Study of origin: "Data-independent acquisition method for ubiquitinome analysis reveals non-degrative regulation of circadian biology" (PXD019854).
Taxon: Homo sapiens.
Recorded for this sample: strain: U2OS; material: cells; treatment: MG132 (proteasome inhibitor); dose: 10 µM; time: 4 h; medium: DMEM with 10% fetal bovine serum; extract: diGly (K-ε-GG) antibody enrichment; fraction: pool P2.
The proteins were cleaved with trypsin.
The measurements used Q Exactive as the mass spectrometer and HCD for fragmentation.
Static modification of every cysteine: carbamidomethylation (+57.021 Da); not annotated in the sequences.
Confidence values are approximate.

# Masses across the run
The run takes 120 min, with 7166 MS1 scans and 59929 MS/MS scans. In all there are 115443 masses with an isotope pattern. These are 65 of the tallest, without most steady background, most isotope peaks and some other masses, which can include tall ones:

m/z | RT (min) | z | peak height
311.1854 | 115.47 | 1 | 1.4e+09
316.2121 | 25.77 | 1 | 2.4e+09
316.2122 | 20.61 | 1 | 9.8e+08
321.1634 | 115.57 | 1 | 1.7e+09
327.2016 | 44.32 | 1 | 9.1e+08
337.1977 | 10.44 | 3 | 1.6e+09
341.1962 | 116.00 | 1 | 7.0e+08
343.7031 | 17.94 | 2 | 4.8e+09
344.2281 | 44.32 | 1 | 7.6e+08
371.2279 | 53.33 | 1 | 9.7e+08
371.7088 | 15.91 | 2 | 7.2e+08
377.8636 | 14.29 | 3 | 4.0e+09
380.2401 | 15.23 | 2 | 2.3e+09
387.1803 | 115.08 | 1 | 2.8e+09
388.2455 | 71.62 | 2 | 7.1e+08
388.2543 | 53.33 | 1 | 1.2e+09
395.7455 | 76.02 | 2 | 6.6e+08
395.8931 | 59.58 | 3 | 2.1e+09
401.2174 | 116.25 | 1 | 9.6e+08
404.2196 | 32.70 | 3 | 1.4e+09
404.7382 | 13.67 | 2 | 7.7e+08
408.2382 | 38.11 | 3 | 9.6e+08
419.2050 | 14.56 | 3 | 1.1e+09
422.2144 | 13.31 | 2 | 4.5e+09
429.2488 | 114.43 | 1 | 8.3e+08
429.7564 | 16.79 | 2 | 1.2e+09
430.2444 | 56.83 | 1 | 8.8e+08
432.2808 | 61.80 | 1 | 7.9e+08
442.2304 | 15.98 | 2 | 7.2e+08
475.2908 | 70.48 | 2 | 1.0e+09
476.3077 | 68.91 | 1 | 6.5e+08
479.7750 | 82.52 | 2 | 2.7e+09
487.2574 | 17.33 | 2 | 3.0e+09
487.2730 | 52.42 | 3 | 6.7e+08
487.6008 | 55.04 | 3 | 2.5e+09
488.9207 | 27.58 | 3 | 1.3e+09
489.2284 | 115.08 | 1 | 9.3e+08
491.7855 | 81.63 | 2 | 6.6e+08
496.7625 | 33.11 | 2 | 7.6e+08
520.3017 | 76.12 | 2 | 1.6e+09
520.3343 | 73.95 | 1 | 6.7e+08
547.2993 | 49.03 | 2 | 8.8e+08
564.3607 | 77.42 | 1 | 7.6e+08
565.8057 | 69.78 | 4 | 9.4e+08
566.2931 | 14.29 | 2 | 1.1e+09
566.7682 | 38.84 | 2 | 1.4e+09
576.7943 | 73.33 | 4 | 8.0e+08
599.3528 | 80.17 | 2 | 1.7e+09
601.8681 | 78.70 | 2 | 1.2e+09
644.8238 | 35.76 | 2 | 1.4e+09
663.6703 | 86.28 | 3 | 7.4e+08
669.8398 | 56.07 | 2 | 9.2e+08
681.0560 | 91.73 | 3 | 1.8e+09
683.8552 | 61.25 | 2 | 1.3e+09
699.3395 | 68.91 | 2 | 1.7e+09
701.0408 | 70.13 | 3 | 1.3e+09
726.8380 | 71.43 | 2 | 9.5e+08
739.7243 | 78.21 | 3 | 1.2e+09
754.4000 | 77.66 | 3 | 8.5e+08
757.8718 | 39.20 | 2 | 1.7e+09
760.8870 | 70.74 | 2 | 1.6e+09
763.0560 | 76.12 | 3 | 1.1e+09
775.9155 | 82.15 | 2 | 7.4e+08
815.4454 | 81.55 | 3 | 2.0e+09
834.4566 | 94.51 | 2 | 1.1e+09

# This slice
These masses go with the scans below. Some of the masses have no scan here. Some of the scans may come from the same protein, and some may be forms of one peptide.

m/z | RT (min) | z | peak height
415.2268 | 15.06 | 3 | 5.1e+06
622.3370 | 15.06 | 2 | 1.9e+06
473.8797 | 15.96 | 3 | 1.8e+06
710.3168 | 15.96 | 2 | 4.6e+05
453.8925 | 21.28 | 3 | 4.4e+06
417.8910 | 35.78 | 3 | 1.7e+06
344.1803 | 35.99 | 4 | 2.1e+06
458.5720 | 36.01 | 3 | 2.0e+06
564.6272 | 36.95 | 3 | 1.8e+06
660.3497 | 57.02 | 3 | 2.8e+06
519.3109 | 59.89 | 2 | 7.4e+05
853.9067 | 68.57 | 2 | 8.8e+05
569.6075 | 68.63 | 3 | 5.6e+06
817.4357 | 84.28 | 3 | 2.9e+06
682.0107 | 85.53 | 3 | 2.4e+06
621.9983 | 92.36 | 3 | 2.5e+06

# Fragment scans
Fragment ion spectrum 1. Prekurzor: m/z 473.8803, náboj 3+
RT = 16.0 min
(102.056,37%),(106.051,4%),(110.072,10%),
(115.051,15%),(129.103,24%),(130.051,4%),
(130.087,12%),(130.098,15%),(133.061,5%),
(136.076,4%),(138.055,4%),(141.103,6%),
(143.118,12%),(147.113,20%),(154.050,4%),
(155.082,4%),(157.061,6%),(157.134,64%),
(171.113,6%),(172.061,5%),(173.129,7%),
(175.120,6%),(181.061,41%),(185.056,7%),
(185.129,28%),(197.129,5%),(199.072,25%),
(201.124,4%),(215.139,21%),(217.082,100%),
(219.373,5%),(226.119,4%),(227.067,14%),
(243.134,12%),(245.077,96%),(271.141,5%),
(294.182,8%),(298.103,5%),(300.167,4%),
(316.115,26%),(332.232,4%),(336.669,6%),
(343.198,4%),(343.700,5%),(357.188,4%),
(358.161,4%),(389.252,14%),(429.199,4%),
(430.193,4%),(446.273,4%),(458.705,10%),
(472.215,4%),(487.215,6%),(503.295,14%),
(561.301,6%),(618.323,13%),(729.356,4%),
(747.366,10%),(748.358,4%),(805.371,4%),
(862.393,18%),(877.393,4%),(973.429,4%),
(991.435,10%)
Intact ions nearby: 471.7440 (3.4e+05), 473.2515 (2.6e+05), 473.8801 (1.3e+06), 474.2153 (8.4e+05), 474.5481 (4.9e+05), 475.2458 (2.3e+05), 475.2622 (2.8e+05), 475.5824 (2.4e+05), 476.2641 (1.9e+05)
Identified fragments: [(147.113, "y1"), (389.252, "y2"), (503.295, "y3"), (618.323, "y4"), (747.366, "y5"), (862.393, "y6"), (991.435, "y7"), (245.077, "b2"), (316.115, "b3"), (429.199, "b4"), (129.103, "y1-H2O"), (130.087, "y1-NH3"), (729.356, "y5-H2O"), (973.429, "y7-H2O"), (487.215, "y7-H2O++"), (227.067, "b2-H2O"), (298.103, "b3-H2O"), (217.082, "a2"), (157.134, "internal AL-CO"), (185.129, "internal AL"), (215.139, "internal LE-CO"), (243.134, "internal LE"), (357.188, "internal NK[GG]"), (358.161, "internal LED"), (472.215, "internal DNK[GG]"), (102.056, "Imm-E")]
Assignment: DEALEDEDNK[GG]K
Reliability: secure, 99%
Protein: Eukaryotic translation initiation factor 2 subunit 2 (EIF2S2, P20042)

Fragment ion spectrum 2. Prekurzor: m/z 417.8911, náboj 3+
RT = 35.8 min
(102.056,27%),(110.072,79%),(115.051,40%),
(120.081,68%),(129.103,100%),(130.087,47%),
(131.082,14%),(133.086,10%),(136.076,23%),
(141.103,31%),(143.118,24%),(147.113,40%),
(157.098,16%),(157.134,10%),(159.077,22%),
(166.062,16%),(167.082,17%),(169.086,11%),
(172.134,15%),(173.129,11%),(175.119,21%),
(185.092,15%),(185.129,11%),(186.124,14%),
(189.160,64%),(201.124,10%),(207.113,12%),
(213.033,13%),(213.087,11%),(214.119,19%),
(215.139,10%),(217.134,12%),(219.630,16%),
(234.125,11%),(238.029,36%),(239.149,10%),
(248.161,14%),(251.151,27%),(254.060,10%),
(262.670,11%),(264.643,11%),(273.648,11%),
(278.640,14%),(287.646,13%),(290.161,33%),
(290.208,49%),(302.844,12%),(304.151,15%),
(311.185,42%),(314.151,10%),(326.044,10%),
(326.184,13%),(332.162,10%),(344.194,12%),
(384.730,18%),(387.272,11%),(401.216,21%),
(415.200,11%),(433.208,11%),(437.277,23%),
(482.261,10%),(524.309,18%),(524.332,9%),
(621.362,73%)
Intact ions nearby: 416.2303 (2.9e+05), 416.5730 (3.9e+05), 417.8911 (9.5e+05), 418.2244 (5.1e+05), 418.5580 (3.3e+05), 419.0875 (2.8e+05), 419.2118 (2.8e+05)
Identified fragments: -
Assignment: no confident match

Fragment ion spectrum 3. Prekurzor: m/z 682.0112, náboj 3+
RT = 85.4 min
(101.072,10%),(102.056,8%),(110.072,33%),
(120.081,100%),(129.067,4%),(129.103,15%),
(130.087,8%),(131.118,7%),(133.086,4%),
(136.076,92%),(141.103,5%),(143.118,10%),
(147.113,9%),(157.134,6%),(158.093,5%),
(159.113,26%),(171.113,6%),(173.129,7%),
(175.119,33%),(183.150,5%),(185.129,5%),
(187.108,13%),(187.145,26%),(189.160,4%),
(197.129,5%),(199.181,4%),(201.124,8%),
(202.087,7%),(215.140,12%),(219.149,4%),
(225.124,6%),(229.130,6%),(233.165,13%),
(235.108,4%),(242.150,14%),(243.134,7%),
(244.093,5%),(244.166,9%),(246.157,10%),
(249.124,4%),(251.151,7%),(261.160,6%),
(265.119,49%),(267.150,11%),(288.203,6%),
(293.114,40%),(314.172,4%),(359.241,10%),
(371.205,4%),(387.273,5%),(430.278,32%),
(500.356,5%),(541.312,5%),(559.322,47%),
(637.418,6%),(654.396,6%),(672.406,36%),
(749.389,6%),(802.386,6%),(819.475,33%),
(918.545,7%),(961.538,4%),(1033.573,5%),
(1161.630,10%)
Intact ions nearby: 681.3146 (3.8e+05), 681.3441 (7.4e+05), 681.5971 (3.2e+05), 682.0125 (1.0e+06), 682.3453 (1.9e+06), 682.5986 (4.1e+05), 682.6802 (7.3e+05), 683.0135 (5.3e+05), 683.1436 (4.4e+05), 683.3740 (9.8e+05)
Identified fragments: [(175.119, "y1"), (246.157, "y2"), (359.241, "y3"), (430.278, "y4"), (559.322, "y5"), (672.406, "y6"), (819.475, "y7"), (918.545, "y8"), (1033.573, "y9"), (1161.630, "y11"), (293.114, "b2"), (158.093, "y1-NH3"), (229.130, "y2-NH3"), (541.312, "y5-H2O"), (654.396, "y6-H2O"), (265.119, "a2"), (101.072, "internal GA-CO"), (129.067, "internal GA"), (157.134, "internal AL-CO"), (185.129, "internal AL"), (215.140, "internal LE-CO"), (225.124, "internal LE-H2O"), (233.165, "internal FL-CO"), (235.108, "internal FS"), (243.134, "internal LE"), (244.093, "internal GAD"), (261.160, "internal FL"), (314.172, "internal LEA"), (371.205, "internal K[GG]GA"), (102.056, "Imm-E"), (120.081, "Imm-F"), (136.076, "Imm-Y")]
Assignment: YEFSNK[GG]GADVFLEALAR
Reliability: secure, 99%
Protein: Glycogen [starch] synthase, muscle (GYS1, P13807)

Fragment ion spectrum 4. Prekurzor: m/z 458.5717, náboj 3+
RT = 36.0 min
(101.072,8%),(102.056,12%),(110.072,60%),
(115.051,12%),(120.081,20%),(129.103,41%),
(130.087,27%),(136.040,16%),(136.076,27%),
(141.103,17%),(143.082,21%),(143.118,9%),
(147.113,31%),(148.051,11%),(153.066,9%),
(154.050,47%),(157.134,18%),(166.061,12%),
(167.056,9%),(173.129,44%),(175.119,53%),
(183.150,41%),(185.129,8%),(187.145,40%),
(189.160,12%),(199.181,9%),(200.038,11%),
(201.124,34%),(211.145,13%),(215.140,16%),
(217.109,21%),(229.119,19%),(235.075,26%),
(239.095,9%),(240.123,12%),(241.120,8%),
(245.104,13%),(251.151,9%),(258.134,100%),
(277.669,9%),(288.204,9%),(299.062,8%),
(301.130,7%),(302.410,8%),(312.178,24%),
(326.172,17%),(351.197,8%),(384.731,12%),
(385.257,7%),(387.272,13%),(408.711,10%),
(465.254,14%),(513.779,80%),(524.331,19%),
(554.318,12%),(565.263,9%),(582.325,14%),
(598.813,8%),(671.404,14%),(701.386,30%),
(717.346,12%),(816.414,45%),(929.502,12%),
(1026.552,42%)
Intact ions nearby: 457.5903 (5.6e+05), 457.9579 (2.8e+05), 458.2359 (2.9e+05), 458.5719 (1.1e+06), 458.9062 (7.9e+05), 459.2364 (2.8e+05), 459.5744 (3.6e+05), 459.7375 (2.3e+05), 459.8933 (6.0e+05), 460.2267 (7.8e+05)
Identified fragments: [(175.119, "y1"), (312.178, "y2"), (554.318, "y3"), (701.386, "y4"), (351.197, "y4++"), (816.414, "y5"), (408.711, "y5++"), (929.502, "y6"), (465.254, "y6++"), (1026.552, "y7"), (513.779, "y7++"), (201.124, "b2"), (173.129, "a2"), (326.172, "internal PLD"), (110.072, "Imm-H"), (120.081, "Imm-F")]
Assignment: ISM[Oxidation]PLDFK[GG]HR
Reliability: secure, 99%
Protein: Mitogen-activated protein kinase kinase kinase 11 (MAP3K11, Q16584)

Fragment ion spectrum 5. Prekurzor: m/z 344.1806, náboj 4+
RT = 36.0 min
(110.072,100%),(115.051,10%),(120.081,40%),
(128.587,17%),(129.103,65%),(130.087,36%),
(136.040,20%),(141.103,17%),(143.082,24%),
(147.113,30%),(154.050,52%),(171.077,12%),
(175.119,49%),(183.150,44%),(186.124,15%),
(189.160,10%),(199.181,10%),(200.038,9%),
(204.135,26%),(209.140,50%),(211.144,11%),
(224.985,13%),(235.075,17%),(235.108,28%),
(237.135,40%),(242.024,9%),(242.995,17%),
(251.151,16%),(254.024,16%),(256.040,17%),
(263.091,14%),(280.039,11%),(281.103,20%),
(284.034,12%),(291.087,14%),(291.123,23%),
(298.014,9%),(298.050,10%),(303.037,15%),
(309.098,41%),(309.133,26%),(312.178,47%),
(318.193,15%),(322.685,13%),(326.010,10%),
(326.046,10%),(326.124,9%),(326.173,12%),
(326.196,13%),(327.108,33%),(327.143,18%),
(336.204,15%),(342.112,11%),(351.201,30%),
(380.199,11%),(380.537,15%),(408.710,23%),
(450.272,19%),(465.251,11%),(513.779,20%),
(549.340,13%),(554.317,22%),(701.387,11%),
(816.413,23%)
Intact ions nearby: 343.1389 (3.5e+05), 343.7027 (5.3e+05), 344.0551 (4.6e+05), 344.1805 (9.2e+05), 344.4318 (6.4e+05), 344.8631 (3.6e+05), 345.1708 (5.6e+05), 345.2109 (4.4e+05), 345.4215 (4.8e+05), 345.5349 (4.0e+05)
Same neutral mass as scan 4, at another charge and at about the same time. Shared peaks include scan 4's y1, y2, y3, y4, y5, y5++, y6++ and y7++.
Identified fragments: [(175.119, "y1"), (312.178, "y2"), (554.317, "y3"), (701.387, "y4"), (816.413, "y5"), (408.710, "y5++"), (465.251, "y6++"), (513.779, "y7++"), (326.173, "internal PLD"), (110.072, "Imm-H"), (120.081, "Imm-F")]
Assignment: ISM[Oxidation]PLDFK[GG]HR
Reliability: secure, 99%
Protein: Mitogen-activated protein kinase kinase kinase 11 (MAP3K11, Q16584)

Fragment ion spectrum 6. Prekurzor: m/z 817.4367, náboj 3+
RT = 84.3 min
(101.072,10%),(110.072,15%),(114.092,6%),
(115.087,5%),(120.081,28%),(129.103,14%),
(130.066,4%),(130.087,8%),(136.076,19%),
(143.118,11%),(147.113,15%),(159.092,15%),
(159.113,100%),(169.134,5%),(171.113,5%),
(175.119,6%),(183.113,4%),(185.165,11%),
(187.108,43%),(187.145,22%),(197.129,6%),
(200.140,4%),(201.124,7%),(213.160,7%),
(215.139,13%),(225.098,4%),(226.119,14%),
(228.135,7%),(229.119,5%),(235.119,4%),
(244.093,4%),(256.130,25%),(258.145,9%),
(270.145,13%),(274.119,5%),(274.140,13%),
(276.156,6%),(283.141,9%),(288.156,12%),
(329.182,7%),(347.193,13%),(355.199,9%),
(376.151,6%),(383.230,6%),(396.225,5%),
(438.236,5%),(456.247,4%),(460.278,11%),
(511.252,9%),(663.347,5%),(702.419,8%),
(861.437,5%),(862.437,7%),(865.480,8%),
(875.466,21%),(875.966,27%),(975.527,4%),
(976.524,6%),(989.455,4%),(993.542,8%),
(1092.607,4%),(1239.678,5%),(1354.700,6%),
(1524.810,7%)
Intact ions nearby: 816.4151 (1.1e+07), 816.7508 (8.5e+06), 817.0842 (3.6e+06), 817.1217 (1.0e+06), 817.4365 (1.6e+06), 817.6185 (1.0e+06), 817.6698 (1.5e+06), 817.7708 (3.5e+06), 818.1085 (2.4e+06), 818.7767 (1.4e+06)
Identified fragments: [(147.113, "y1"), (276.156, "y2"), (347.193, "y3"), (460.278, "y4"), (702.419, "y5"), (865.480, "y6"), (993.542, "y7"), (1092.607, "y8"), (1239.678, "y9"), (1354.700, "y10"), (1524.810, "y12"), (875.466, "y14++"), (187.108, "b2"), (274.140, "b3"), (129.103, "y1-H2O"), (130.087, "y1-NH3"), (258.145, "y2-H2O"), (329.182, "y3-H2O"), (975.527, "y7-H2O"), (256.130, "b3-H2O"), (355.199, "b4-H2O"), (456.247, "b5-H2O"), (159.113, "a2"), (143.118, "internal GL-CO"), (171.113, "internal GL"), (183.113, "internal VT-H2O"), (187.145, "internal TL-CO"), (197.129, "internal TL-H2O"), (200.140, "internal LN-CO"), (201.124, "internal VT"), (215.139, "internal TL"), (226.119, "internal PQ"), (228.135, "internal LN"), (229.119, "internal LD"), (270.145, "internal SVT-H2O"), (283.141, "internal PQG"), (288.156, "internal SVT"), (396.225, "internal PQGL"), (511.252, "internal PQGLD"), (101.072, "Imm-Q"), (120.081, "Imm-F"), (136.076, "Imm-Y"), (875.966, "y14++ isotope")]
Assignment: SVSVTLNPQGLDFVQYK[GG]LAEK
Reliability: secure, 99%
Protein: mRNA export factor GLE1 (GLE1, Q53GS7)

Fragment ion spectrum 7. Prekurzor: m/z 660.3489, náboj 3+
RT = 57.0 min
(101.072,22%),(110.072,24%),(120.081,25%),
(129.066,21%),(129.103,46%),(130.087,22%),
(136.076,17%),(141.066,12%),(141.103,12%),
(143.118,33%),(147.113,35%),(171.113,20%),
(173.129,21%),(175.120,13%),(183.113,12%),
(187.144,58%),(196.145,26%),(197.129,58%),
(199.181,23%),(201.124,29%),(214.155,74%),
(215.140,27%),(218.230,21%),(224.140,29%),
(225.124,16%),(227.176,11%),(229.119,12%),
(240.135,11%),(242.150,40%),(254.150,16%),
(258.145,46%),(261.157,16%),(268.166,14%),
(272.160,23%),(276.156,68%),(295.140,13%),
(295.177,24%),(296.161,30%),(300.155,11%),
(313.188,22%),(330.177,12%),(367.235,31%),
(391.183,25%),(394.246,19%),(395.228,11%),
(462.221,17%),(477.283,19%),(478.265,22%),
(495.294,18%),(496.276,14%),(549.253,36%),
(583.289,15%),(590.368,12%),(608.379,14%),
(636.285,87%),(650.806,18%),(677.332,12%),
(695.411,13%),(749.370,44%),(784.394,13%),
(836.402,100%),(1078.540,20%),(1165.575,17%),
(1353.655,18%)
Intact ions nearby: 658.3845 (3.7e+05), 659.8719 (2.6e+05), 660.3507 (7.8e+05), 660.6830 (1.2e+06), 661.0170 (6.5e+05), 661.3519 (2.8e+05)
Identified fragments: [(147.113, "y1"), (276.156, "y2"), (391.183, "y3"), (462.221, "y4"), (549.253, "y5"), (636.285, "y6"), (749.370, "y7"), (836.402, "y8"), (1078.540, "y9"), (1165.575, "y10"), (583.289, "y10++"), (1353.655, "y12"), (677.332, "y12++"), (784.394, "y14++"), (242.150, "b2"), (313.188, "b3"), (129.103, "y1-H2O"), (130.087, "y1-NH3"), (258.145, "y2-H2O"), (224.140, "b2-H2O"), (225.124, "b2-NH3"), (295.177, "b3-H2O"), (296.161, "b3-NH3"), (394.246, "b4-H2O"), (395.228, "b4-NH3"), (495.294, "b5-H2O"), (496.276, "b5-NH3"), (608.379, "b6-H2O"), (695.411, "b7-H2O"), (101.072, "a1"), (214.155, "a2"), (143.118, "internal AV-CO"), (171.113, "internal AV"), (173.129, "internal VT-CO"), (183.113, "internal VT-H2O"), (187.144, "internal TL-CO"), (197.129, "internal TL-H2O"), (201.124, "internal VT"), (215.140, "internal TL"), (254.150, "internal AVT-H2O"), (272.160, "internal AVT"), (330.177, "internal SK[GG]")]
Assignment: QLAVTLSTSK[GG]SLSSADEK
Reliability: secure, 99%
Protein: Thiosulfate sulfurtransferase/rhodanese-like domain-containing protein 2 (TSTD2, Q5T7W7)

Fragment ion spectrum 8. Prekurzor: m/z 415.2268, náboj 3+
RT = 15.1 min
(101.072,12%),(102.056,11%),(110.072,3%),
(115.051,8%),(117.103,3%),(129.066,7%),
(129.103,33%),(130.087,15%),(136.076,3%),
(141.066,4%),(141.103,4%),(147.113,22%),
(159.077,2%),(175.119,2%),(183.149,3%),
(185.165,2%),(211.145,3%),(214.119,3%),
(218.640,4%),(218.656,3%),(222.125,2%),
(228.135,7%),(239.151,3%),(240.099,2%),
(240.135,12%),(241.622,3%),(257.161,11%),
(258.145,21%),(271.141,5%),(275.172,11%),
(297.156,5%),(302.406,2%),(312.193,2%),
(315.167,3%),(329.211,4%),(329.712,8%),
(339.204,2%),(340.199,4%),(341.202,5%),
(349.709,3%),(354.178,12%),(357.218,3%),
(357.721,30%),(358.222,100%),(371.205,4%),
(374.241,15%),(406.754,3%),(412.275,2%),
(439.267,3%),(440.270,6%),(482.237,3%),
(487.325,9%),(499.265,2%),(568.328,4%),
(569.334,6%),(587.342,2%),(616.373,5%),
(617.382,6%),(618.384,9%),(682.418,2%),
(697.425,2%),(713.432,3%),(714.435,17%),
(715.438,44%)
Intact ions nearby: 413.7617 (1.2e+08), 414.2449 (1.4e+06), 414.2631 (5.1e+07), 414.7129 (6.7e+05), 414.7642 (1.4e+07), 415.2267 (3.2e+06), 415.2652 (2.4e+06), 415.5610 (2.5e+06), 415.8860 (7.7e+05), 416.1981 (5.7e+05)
Identified fragments: [(147.113, "y1"), (275.172, "y2"), (374.241, "y3"), (487.325, "y4"), (616.373, "y5"), (129.103, "y1-H2O"), (130.087, "y1-NH3"), (257.161, "y2-H2O"), (258.145, "y2-NH3"), (357.218, "y3-NH3"), (354.178, "b2-H2O"), (482.237, "b3-H2O"), (241.622, "b3-H2O++"), (102.056, "a1"), (499.265, "internal K[GG]QQ"), (101.072, "Imm-Q")]
Assignment: EK[GG]QQELVQK
Reliability: secure, 99%
Protein: Myotubularin-related protein 5 (SBF1, O95248)

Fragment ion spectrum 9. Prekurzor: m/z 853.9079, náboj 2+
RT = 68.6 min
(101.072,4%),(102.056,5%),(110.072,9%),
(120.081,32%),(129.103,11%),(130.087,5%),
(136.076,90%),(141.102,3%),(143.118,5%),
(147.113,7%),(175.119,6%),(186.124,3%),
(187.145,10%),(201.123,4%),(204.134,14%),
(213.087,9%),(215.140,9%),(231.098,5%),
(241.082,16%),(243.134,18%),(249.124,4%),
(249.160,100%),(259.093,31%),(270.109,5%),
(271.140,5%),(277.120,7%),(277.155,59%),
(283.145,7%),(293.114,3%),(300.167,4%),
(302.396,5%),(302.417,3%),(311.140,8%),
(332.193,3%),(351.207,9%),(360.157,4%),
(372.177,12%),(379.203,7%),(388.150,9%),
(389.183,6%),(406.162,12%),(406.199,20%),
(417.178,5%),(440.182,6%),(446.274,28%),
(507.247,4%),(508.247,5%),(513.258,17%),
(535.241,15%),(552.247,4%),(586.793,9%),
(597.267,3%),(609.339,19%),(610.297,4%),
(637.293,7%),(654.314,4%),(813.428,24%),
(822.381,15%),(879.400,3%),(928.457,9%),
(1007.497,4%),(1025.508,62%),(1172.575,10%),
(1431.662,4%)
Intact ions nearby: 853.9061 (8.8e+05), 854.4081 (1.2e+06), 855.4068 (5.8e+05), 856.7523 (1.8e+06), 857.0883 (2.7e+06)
Identified fragments: [(147.113, "y1"), (204.134, "y2"), (446.274, "y3"), (609.339, "y4"), (813.428, "y6"), (928.457, "y7"), (1025.508, "y8"), (513.258, "y8++"), (1172.575, "y9"), (586.793, "y9++"), (277.155, "b2"), (406.199, "b3"), (535.241, "b4"), (129.103, "y1-H2O"), (130.087, "y1-NH3"), (186.124, "y2-H2O"), (1007.497, "y8-H2O"), (249.160, "a2"), (507.247, "a4"), (213.087, "internal PD"), (215.140, "internal LE-CO"), (231.098, "internal EE-CO"), (241.082, "internal EE-H2O"), (243.134, "internal LE"), (249.124, "internal EF-CO"), (259.093, "internal EE"), (270.109, "internal PDG"), (277.120, "internal EF"), (283.145, "internal FY-CO"), (300.167, "internal K[GG]G"), (311.140, "internal FY"), (360.157, "internal FPD"), (372.177, "internal LEE"), (388.150, "internal EEF-H2O"), (406.162, "internal EEF"), (417.178, "internal FPDG"), (610.297, "internal GFYK[GG]"), (822.381, "internal PDGFYK[GG]"), (102.056, "Imm-E"), (120.081, "Imm-F"), (136.076, "Imm-Y")]
Assignment: YLEEFPDGFYK[GG]GK
Reliability: secure, 99%
Protein: Thiosulfate sulfurtransferase/rhodanese-like domain-containing protein 2 (TSTD2, Q5T7W7)

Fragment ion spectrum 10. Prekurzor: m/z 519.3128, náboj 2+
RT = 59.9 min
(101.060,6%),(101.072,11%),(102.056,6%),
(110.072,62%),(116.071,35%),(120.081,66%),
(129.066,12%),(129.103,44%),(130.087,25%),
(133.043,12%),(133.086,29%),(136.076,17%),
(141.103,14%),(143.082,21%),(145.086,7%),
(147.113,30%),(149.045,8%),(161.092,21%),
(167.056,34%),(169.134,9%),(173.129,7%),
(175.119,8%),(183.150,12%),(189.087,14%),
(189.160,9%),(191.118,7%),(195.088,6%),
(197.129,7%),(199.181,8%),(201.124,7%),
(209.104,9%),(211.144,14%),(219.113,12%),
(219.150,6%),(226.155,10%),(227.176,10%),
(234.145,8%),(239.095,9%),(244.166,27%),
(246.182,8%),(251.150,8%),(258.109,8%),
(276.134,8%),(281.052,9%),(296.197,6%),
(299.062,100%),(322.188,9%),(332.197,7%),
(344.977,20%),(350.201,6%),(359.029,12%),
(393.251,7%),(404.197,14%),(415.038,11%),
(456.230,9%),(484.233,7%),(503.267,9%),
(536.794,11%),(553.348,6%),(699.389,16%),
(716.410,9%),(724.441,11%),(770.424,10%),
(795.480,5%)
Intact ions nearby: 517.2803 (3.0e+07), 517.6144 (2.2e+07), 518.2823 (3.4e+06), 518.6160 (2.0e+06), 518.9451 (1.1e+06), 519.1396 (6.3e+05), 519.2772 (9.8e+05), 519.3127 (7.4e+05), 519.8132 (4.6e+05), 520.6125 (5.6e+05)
Identified fragments: [(147.113, "y1"), (246.182, "y2"), (393.251, "y3"), (724.441, "y6"), (795.480, "y7"), (129.103, "y1-H2O"), (130.087, "y1-NH3"), (120.081, "Imm-F")]
Assignment: K[GG]AFALFVK
Reliability: secure, 99%
Protein: Thiosulfate sulfurtransferase/rhodanese-like domain-containing protein 2 (TSTD2, Q5T7W7)

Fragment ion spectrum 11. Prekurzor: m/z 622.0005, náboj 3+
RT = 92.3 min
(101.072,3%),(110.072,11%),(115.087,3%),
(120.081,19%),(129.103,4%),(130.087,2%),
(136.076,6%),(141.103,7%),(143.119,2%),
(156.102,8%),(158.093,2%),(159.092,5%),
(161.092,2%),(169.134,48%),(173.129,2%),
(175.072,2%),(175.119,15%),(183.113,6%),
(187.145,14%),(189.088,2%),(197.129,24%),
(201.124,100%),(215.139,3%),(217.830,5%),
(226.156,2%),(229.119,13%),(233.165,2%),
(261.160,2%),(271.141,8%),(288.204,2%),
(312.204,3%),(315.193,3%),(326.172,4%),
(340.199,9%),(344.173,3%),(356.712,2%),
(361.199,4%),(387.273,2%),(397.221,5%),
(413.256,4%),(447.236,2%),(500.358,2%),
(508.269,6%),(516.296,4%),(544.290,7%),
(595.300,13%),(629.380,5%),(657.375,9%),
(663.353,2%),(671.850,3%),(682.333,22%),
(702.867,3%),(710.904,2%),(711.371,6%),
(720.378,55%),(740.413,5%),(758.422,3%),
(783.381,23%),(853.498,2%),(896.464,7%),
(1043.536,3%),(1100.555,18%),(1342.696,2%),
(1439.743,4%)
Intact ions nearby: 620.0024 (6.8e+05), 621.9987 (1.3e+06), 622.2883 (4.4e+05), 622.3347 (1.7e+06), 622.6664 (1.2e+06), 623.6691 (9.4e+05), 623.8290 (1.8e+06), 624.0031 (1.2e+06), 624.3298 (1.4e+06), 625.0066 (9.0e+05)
Identified fragments: [(175.119, "y1"), (361.199, "y2"), (508.269, "y3"), (595.300, "y4"), (682.333, "y5"), (783.381, "y6"), (896.464, "y7"), (1043.536, "y8"), (1100.555, "y9"), (1342.696, "y10"), (671.850, "y10++"), (1439.743, "y11"), (720.378, "y11++"), (229.119, "b2"), (326.172, "b3"), (158.093, "y1-NH3"), (344.173, "y2-NH3"), (711.371, "y11-H2O++"), (201.124, "a2"), (161.092, "internal TS-CO"), (169.134, "internal PV-CO"), (175.072, "internal SS"), (187.145, "internal LT-CO"), (189.088, "internal TS"), (197.129, "internal PV"), (215.139, "internal LT"), (233.165, "internal FL-CO"), (261.160, "internal FL"), (312.204, "internal PK[GG]-CO"), (340.199, "internal PK[GG]"), (397.221, "internal PK[GG]G"), (447.236, "internal K[GG]GF"), (544.290, "internal PK[GG]GF"), (657.375, "internal PK[GG]GFL"), (740.413, "internal PVPK[GG]GF"), (758.422, "internal PK[GG]GFLT"), (120.081, "Imm-F"), (159.092, "Imm-W")]
Assignment: DIPVPK[GG]GFLTSSFWR
Reliability: secure, 99%
Protein: mRNA export factor GLE1 (GLE1, Q53GS7)

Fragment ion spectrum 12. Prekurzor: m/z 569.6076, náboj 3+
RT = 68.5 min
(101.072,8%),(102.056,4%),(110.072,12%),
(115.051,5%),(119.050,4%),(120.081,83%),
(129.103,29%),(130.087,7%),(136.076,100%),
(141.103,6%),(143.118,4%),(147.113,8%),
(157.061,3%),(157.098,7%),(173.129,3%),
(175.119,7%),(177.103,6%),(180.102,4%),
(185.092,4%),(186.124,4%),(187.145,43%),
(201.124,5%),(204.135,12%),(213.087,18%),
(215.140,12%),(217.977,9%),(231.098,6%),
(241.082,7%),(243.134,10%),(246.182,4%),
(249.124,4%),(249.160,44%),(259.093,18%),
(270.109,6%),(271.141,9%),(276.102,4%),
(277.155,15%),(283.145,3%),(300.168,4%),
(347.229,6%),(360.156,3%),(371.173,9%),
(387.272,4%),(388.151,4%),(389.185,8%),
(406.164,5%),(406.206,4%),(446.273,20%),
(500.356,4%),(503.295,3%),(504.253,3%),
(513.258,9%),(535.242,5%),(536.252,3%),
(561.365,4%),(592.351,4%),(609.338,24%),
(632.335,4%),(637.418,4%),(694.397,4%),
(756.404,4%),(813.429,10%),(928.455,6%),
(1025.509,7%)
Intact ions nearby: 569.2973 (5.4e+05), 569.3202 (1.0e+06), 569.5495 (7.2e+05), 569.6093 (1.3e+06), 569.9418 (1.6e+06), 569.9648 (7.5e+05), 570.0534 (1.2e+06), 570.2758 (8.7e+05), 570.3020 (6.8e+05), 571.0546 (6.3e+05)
Same neutral mass as scan 9, at another charge and at about the same time. Recurring here: that scan's y1, y2, y3, y4, y6, y7, y8 and y8++.
Identified fragments: [(147.113, "y1"), (204.135, "y2"), (446.273, "y3"), (609.338, "y4"), (756.404, "y5"), (813.429, "y6"), (928.455, "y7"), (1025.509, "y8"), (513.258, "y8++"), (277.155, "b2"), (535.242, "b4"), (129.103, "y1-H2O"), (130.087, "y1-NH3"), (186.124, "y2-H2O"), (504.253, "y8-H2O++"), (249.160, "a2"), (185.092, "internal PD-CO"), (213.087, "internal PD"), (215.140, "internal LE-CO"), (231.098, "internal EE-CO"), (241.082, "internal EE-H2O"), (243.134, "internal LE"), (259.093, "internal EE"), (270.109, "internal PDG"), (300.168, "internal K[GG]G"), (360.156, "internal FPD"), (388.151, "internal EEF-H2O"), (406.164, "internal EEF"), (102.056, "Imm-E"), (120.081, "Imm-F"), (136.076, "Imm-Y")]
Assignment: YLEEFPDGFYK[GG]GK
Reliability: secure, 99%
Protein: Thiosulfate sulfurtransferase/rhodanese-like domain-containing protein 2 (TSTD2, Q5T7W7)

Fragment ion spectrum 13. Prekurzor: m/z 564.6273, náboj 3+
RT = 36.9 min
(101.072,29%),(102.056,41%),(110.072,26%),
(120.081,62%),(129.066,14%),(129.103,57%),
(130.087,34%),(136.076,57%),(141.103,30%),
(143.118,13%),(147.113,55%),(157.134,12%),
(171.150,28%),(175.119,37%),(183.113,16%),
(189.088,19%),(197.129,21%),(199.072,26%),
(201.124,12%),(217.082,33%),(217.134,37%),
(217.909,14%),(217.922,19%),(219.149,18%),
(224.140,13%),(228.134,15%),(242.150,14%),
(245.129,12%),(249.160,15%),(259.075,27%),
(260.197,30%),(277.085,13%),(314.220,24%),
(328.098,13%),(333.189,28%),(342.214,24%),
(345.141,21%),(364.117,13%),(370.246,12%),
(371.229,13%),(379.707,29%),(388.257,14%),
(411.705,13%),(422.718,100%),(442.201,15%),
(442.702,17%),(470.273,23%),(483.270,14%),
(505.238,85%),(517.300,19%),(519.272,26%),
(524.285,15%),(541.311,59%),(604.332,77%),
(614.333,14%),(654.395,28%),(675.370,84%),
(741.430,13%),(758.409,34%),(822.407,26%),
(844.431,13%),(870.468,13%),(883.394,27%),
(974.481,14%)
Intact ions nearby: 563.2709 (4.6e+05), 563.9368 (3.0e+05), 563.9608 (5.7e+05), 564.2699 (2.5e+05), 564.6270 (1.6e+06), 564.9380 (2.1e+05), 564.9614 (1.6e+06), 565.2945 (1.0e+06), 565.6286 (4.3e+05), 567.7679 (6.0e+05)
Identified fragments: [(147.113, "y1"), (260.197, "y2"), (388.257, "y3"), (517.300, "y4"), (604.332, "y5"), (675.370, "y6"), (822.407, "y7"), (411.705, "y7++"), (342.214, "b2"), (470.273, "b3"), (541.311, "b4"), (654.395, "b5"), (741.430, "b6"), (870.468, "b7"), (129.103, "y1-H2O"), (130.087, "y1-NH3"), (370.246, "y3-H2O"), (371.229, "y3-NH3"), (758.409, "y7-CH4SO"), (379.707, "y7-CH4SO++"), (974.481, "y9-CH4SO"), (524.285, "b4-NH3"), (314.220, "a2"), (345.141, "internal SEQ"), (364.117, "internal SEM[Oxidation]"), (101.072, "Imm-Q"), (102.056, "Imm-E")]
Assignment: K[GG]VQALSEM[Oxidation]ASEQLK
Reliability: secure, 99%
Protein: mRNA export factor GLE1 (GLE1, Q53GS7)

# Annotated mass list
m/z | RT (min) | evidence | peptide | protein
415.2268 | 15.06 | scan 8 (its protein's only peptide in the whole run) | EK[GG]QQELVQK | SBF1 (rests on one peptide)
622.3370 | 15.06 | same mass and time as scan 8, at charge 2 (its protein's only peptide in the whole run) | EK[GG]QQELVQK | SBF1 (rests on one peptide)
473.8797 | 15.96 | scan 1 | DEALEDEDNK[GG]K | EIF2S2
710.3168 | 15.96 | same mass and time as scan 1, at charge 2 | DEALEDEDNK[GG]K | EIF2S2
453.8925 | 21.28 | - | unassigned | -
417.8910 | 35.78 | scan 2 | unassigned | -
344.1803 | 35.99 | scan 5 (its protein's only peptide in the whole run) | ISM[Oxidation]PLDFK[GG]HR | MAP3K11 (rests on one peptide)
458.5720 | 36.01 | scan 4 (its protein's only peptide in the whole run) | ISM[Oxidation]PLDFK[GG]HR | MAP3K11 (rests on one peptide)
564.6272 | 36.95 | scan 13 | K[GG]VQALSEM[Oxidation]ASEQLK | GLE1
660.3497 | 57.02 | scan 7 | QLAVTLSTSK[GG]SLSSADEK | TSTD2
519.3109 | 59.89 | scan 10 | K[GG]AFALFVK | TSTD2
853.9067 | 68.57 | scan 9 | YLEEFPDGFYK[GG]GK | TSTD2
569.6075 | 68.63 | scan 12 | YLEEFPDGFYK[GG]GK | TSTD2
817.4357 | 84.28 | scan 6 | SVSVTLNPQGLDFVQYK[GG]LAEK | GLE1
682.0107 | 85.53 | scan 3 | YEFSNK[GG]GADVFLEALAR | GYS1
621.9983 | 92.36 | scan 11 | DIPVPK[GG]GFLTSSFWR | GLE1

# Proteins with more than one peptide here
- Scans 6, 11 and 13: 3 peptides of mRNA export factor GLE1 (GLE1, Q53GS7). These scans cover residues 157-170, 463-483 and 683-697 of its 698 residues.
- Scans 7, 9, 10 and 12: 3 peptides of Thiosulfate sulfurtransferase/rhodanese-like domain-containing protein 2 (TSTD2, Q5T7W7). These scans cover residues 55-62, 114-131 and 387-399 of its 516 residues.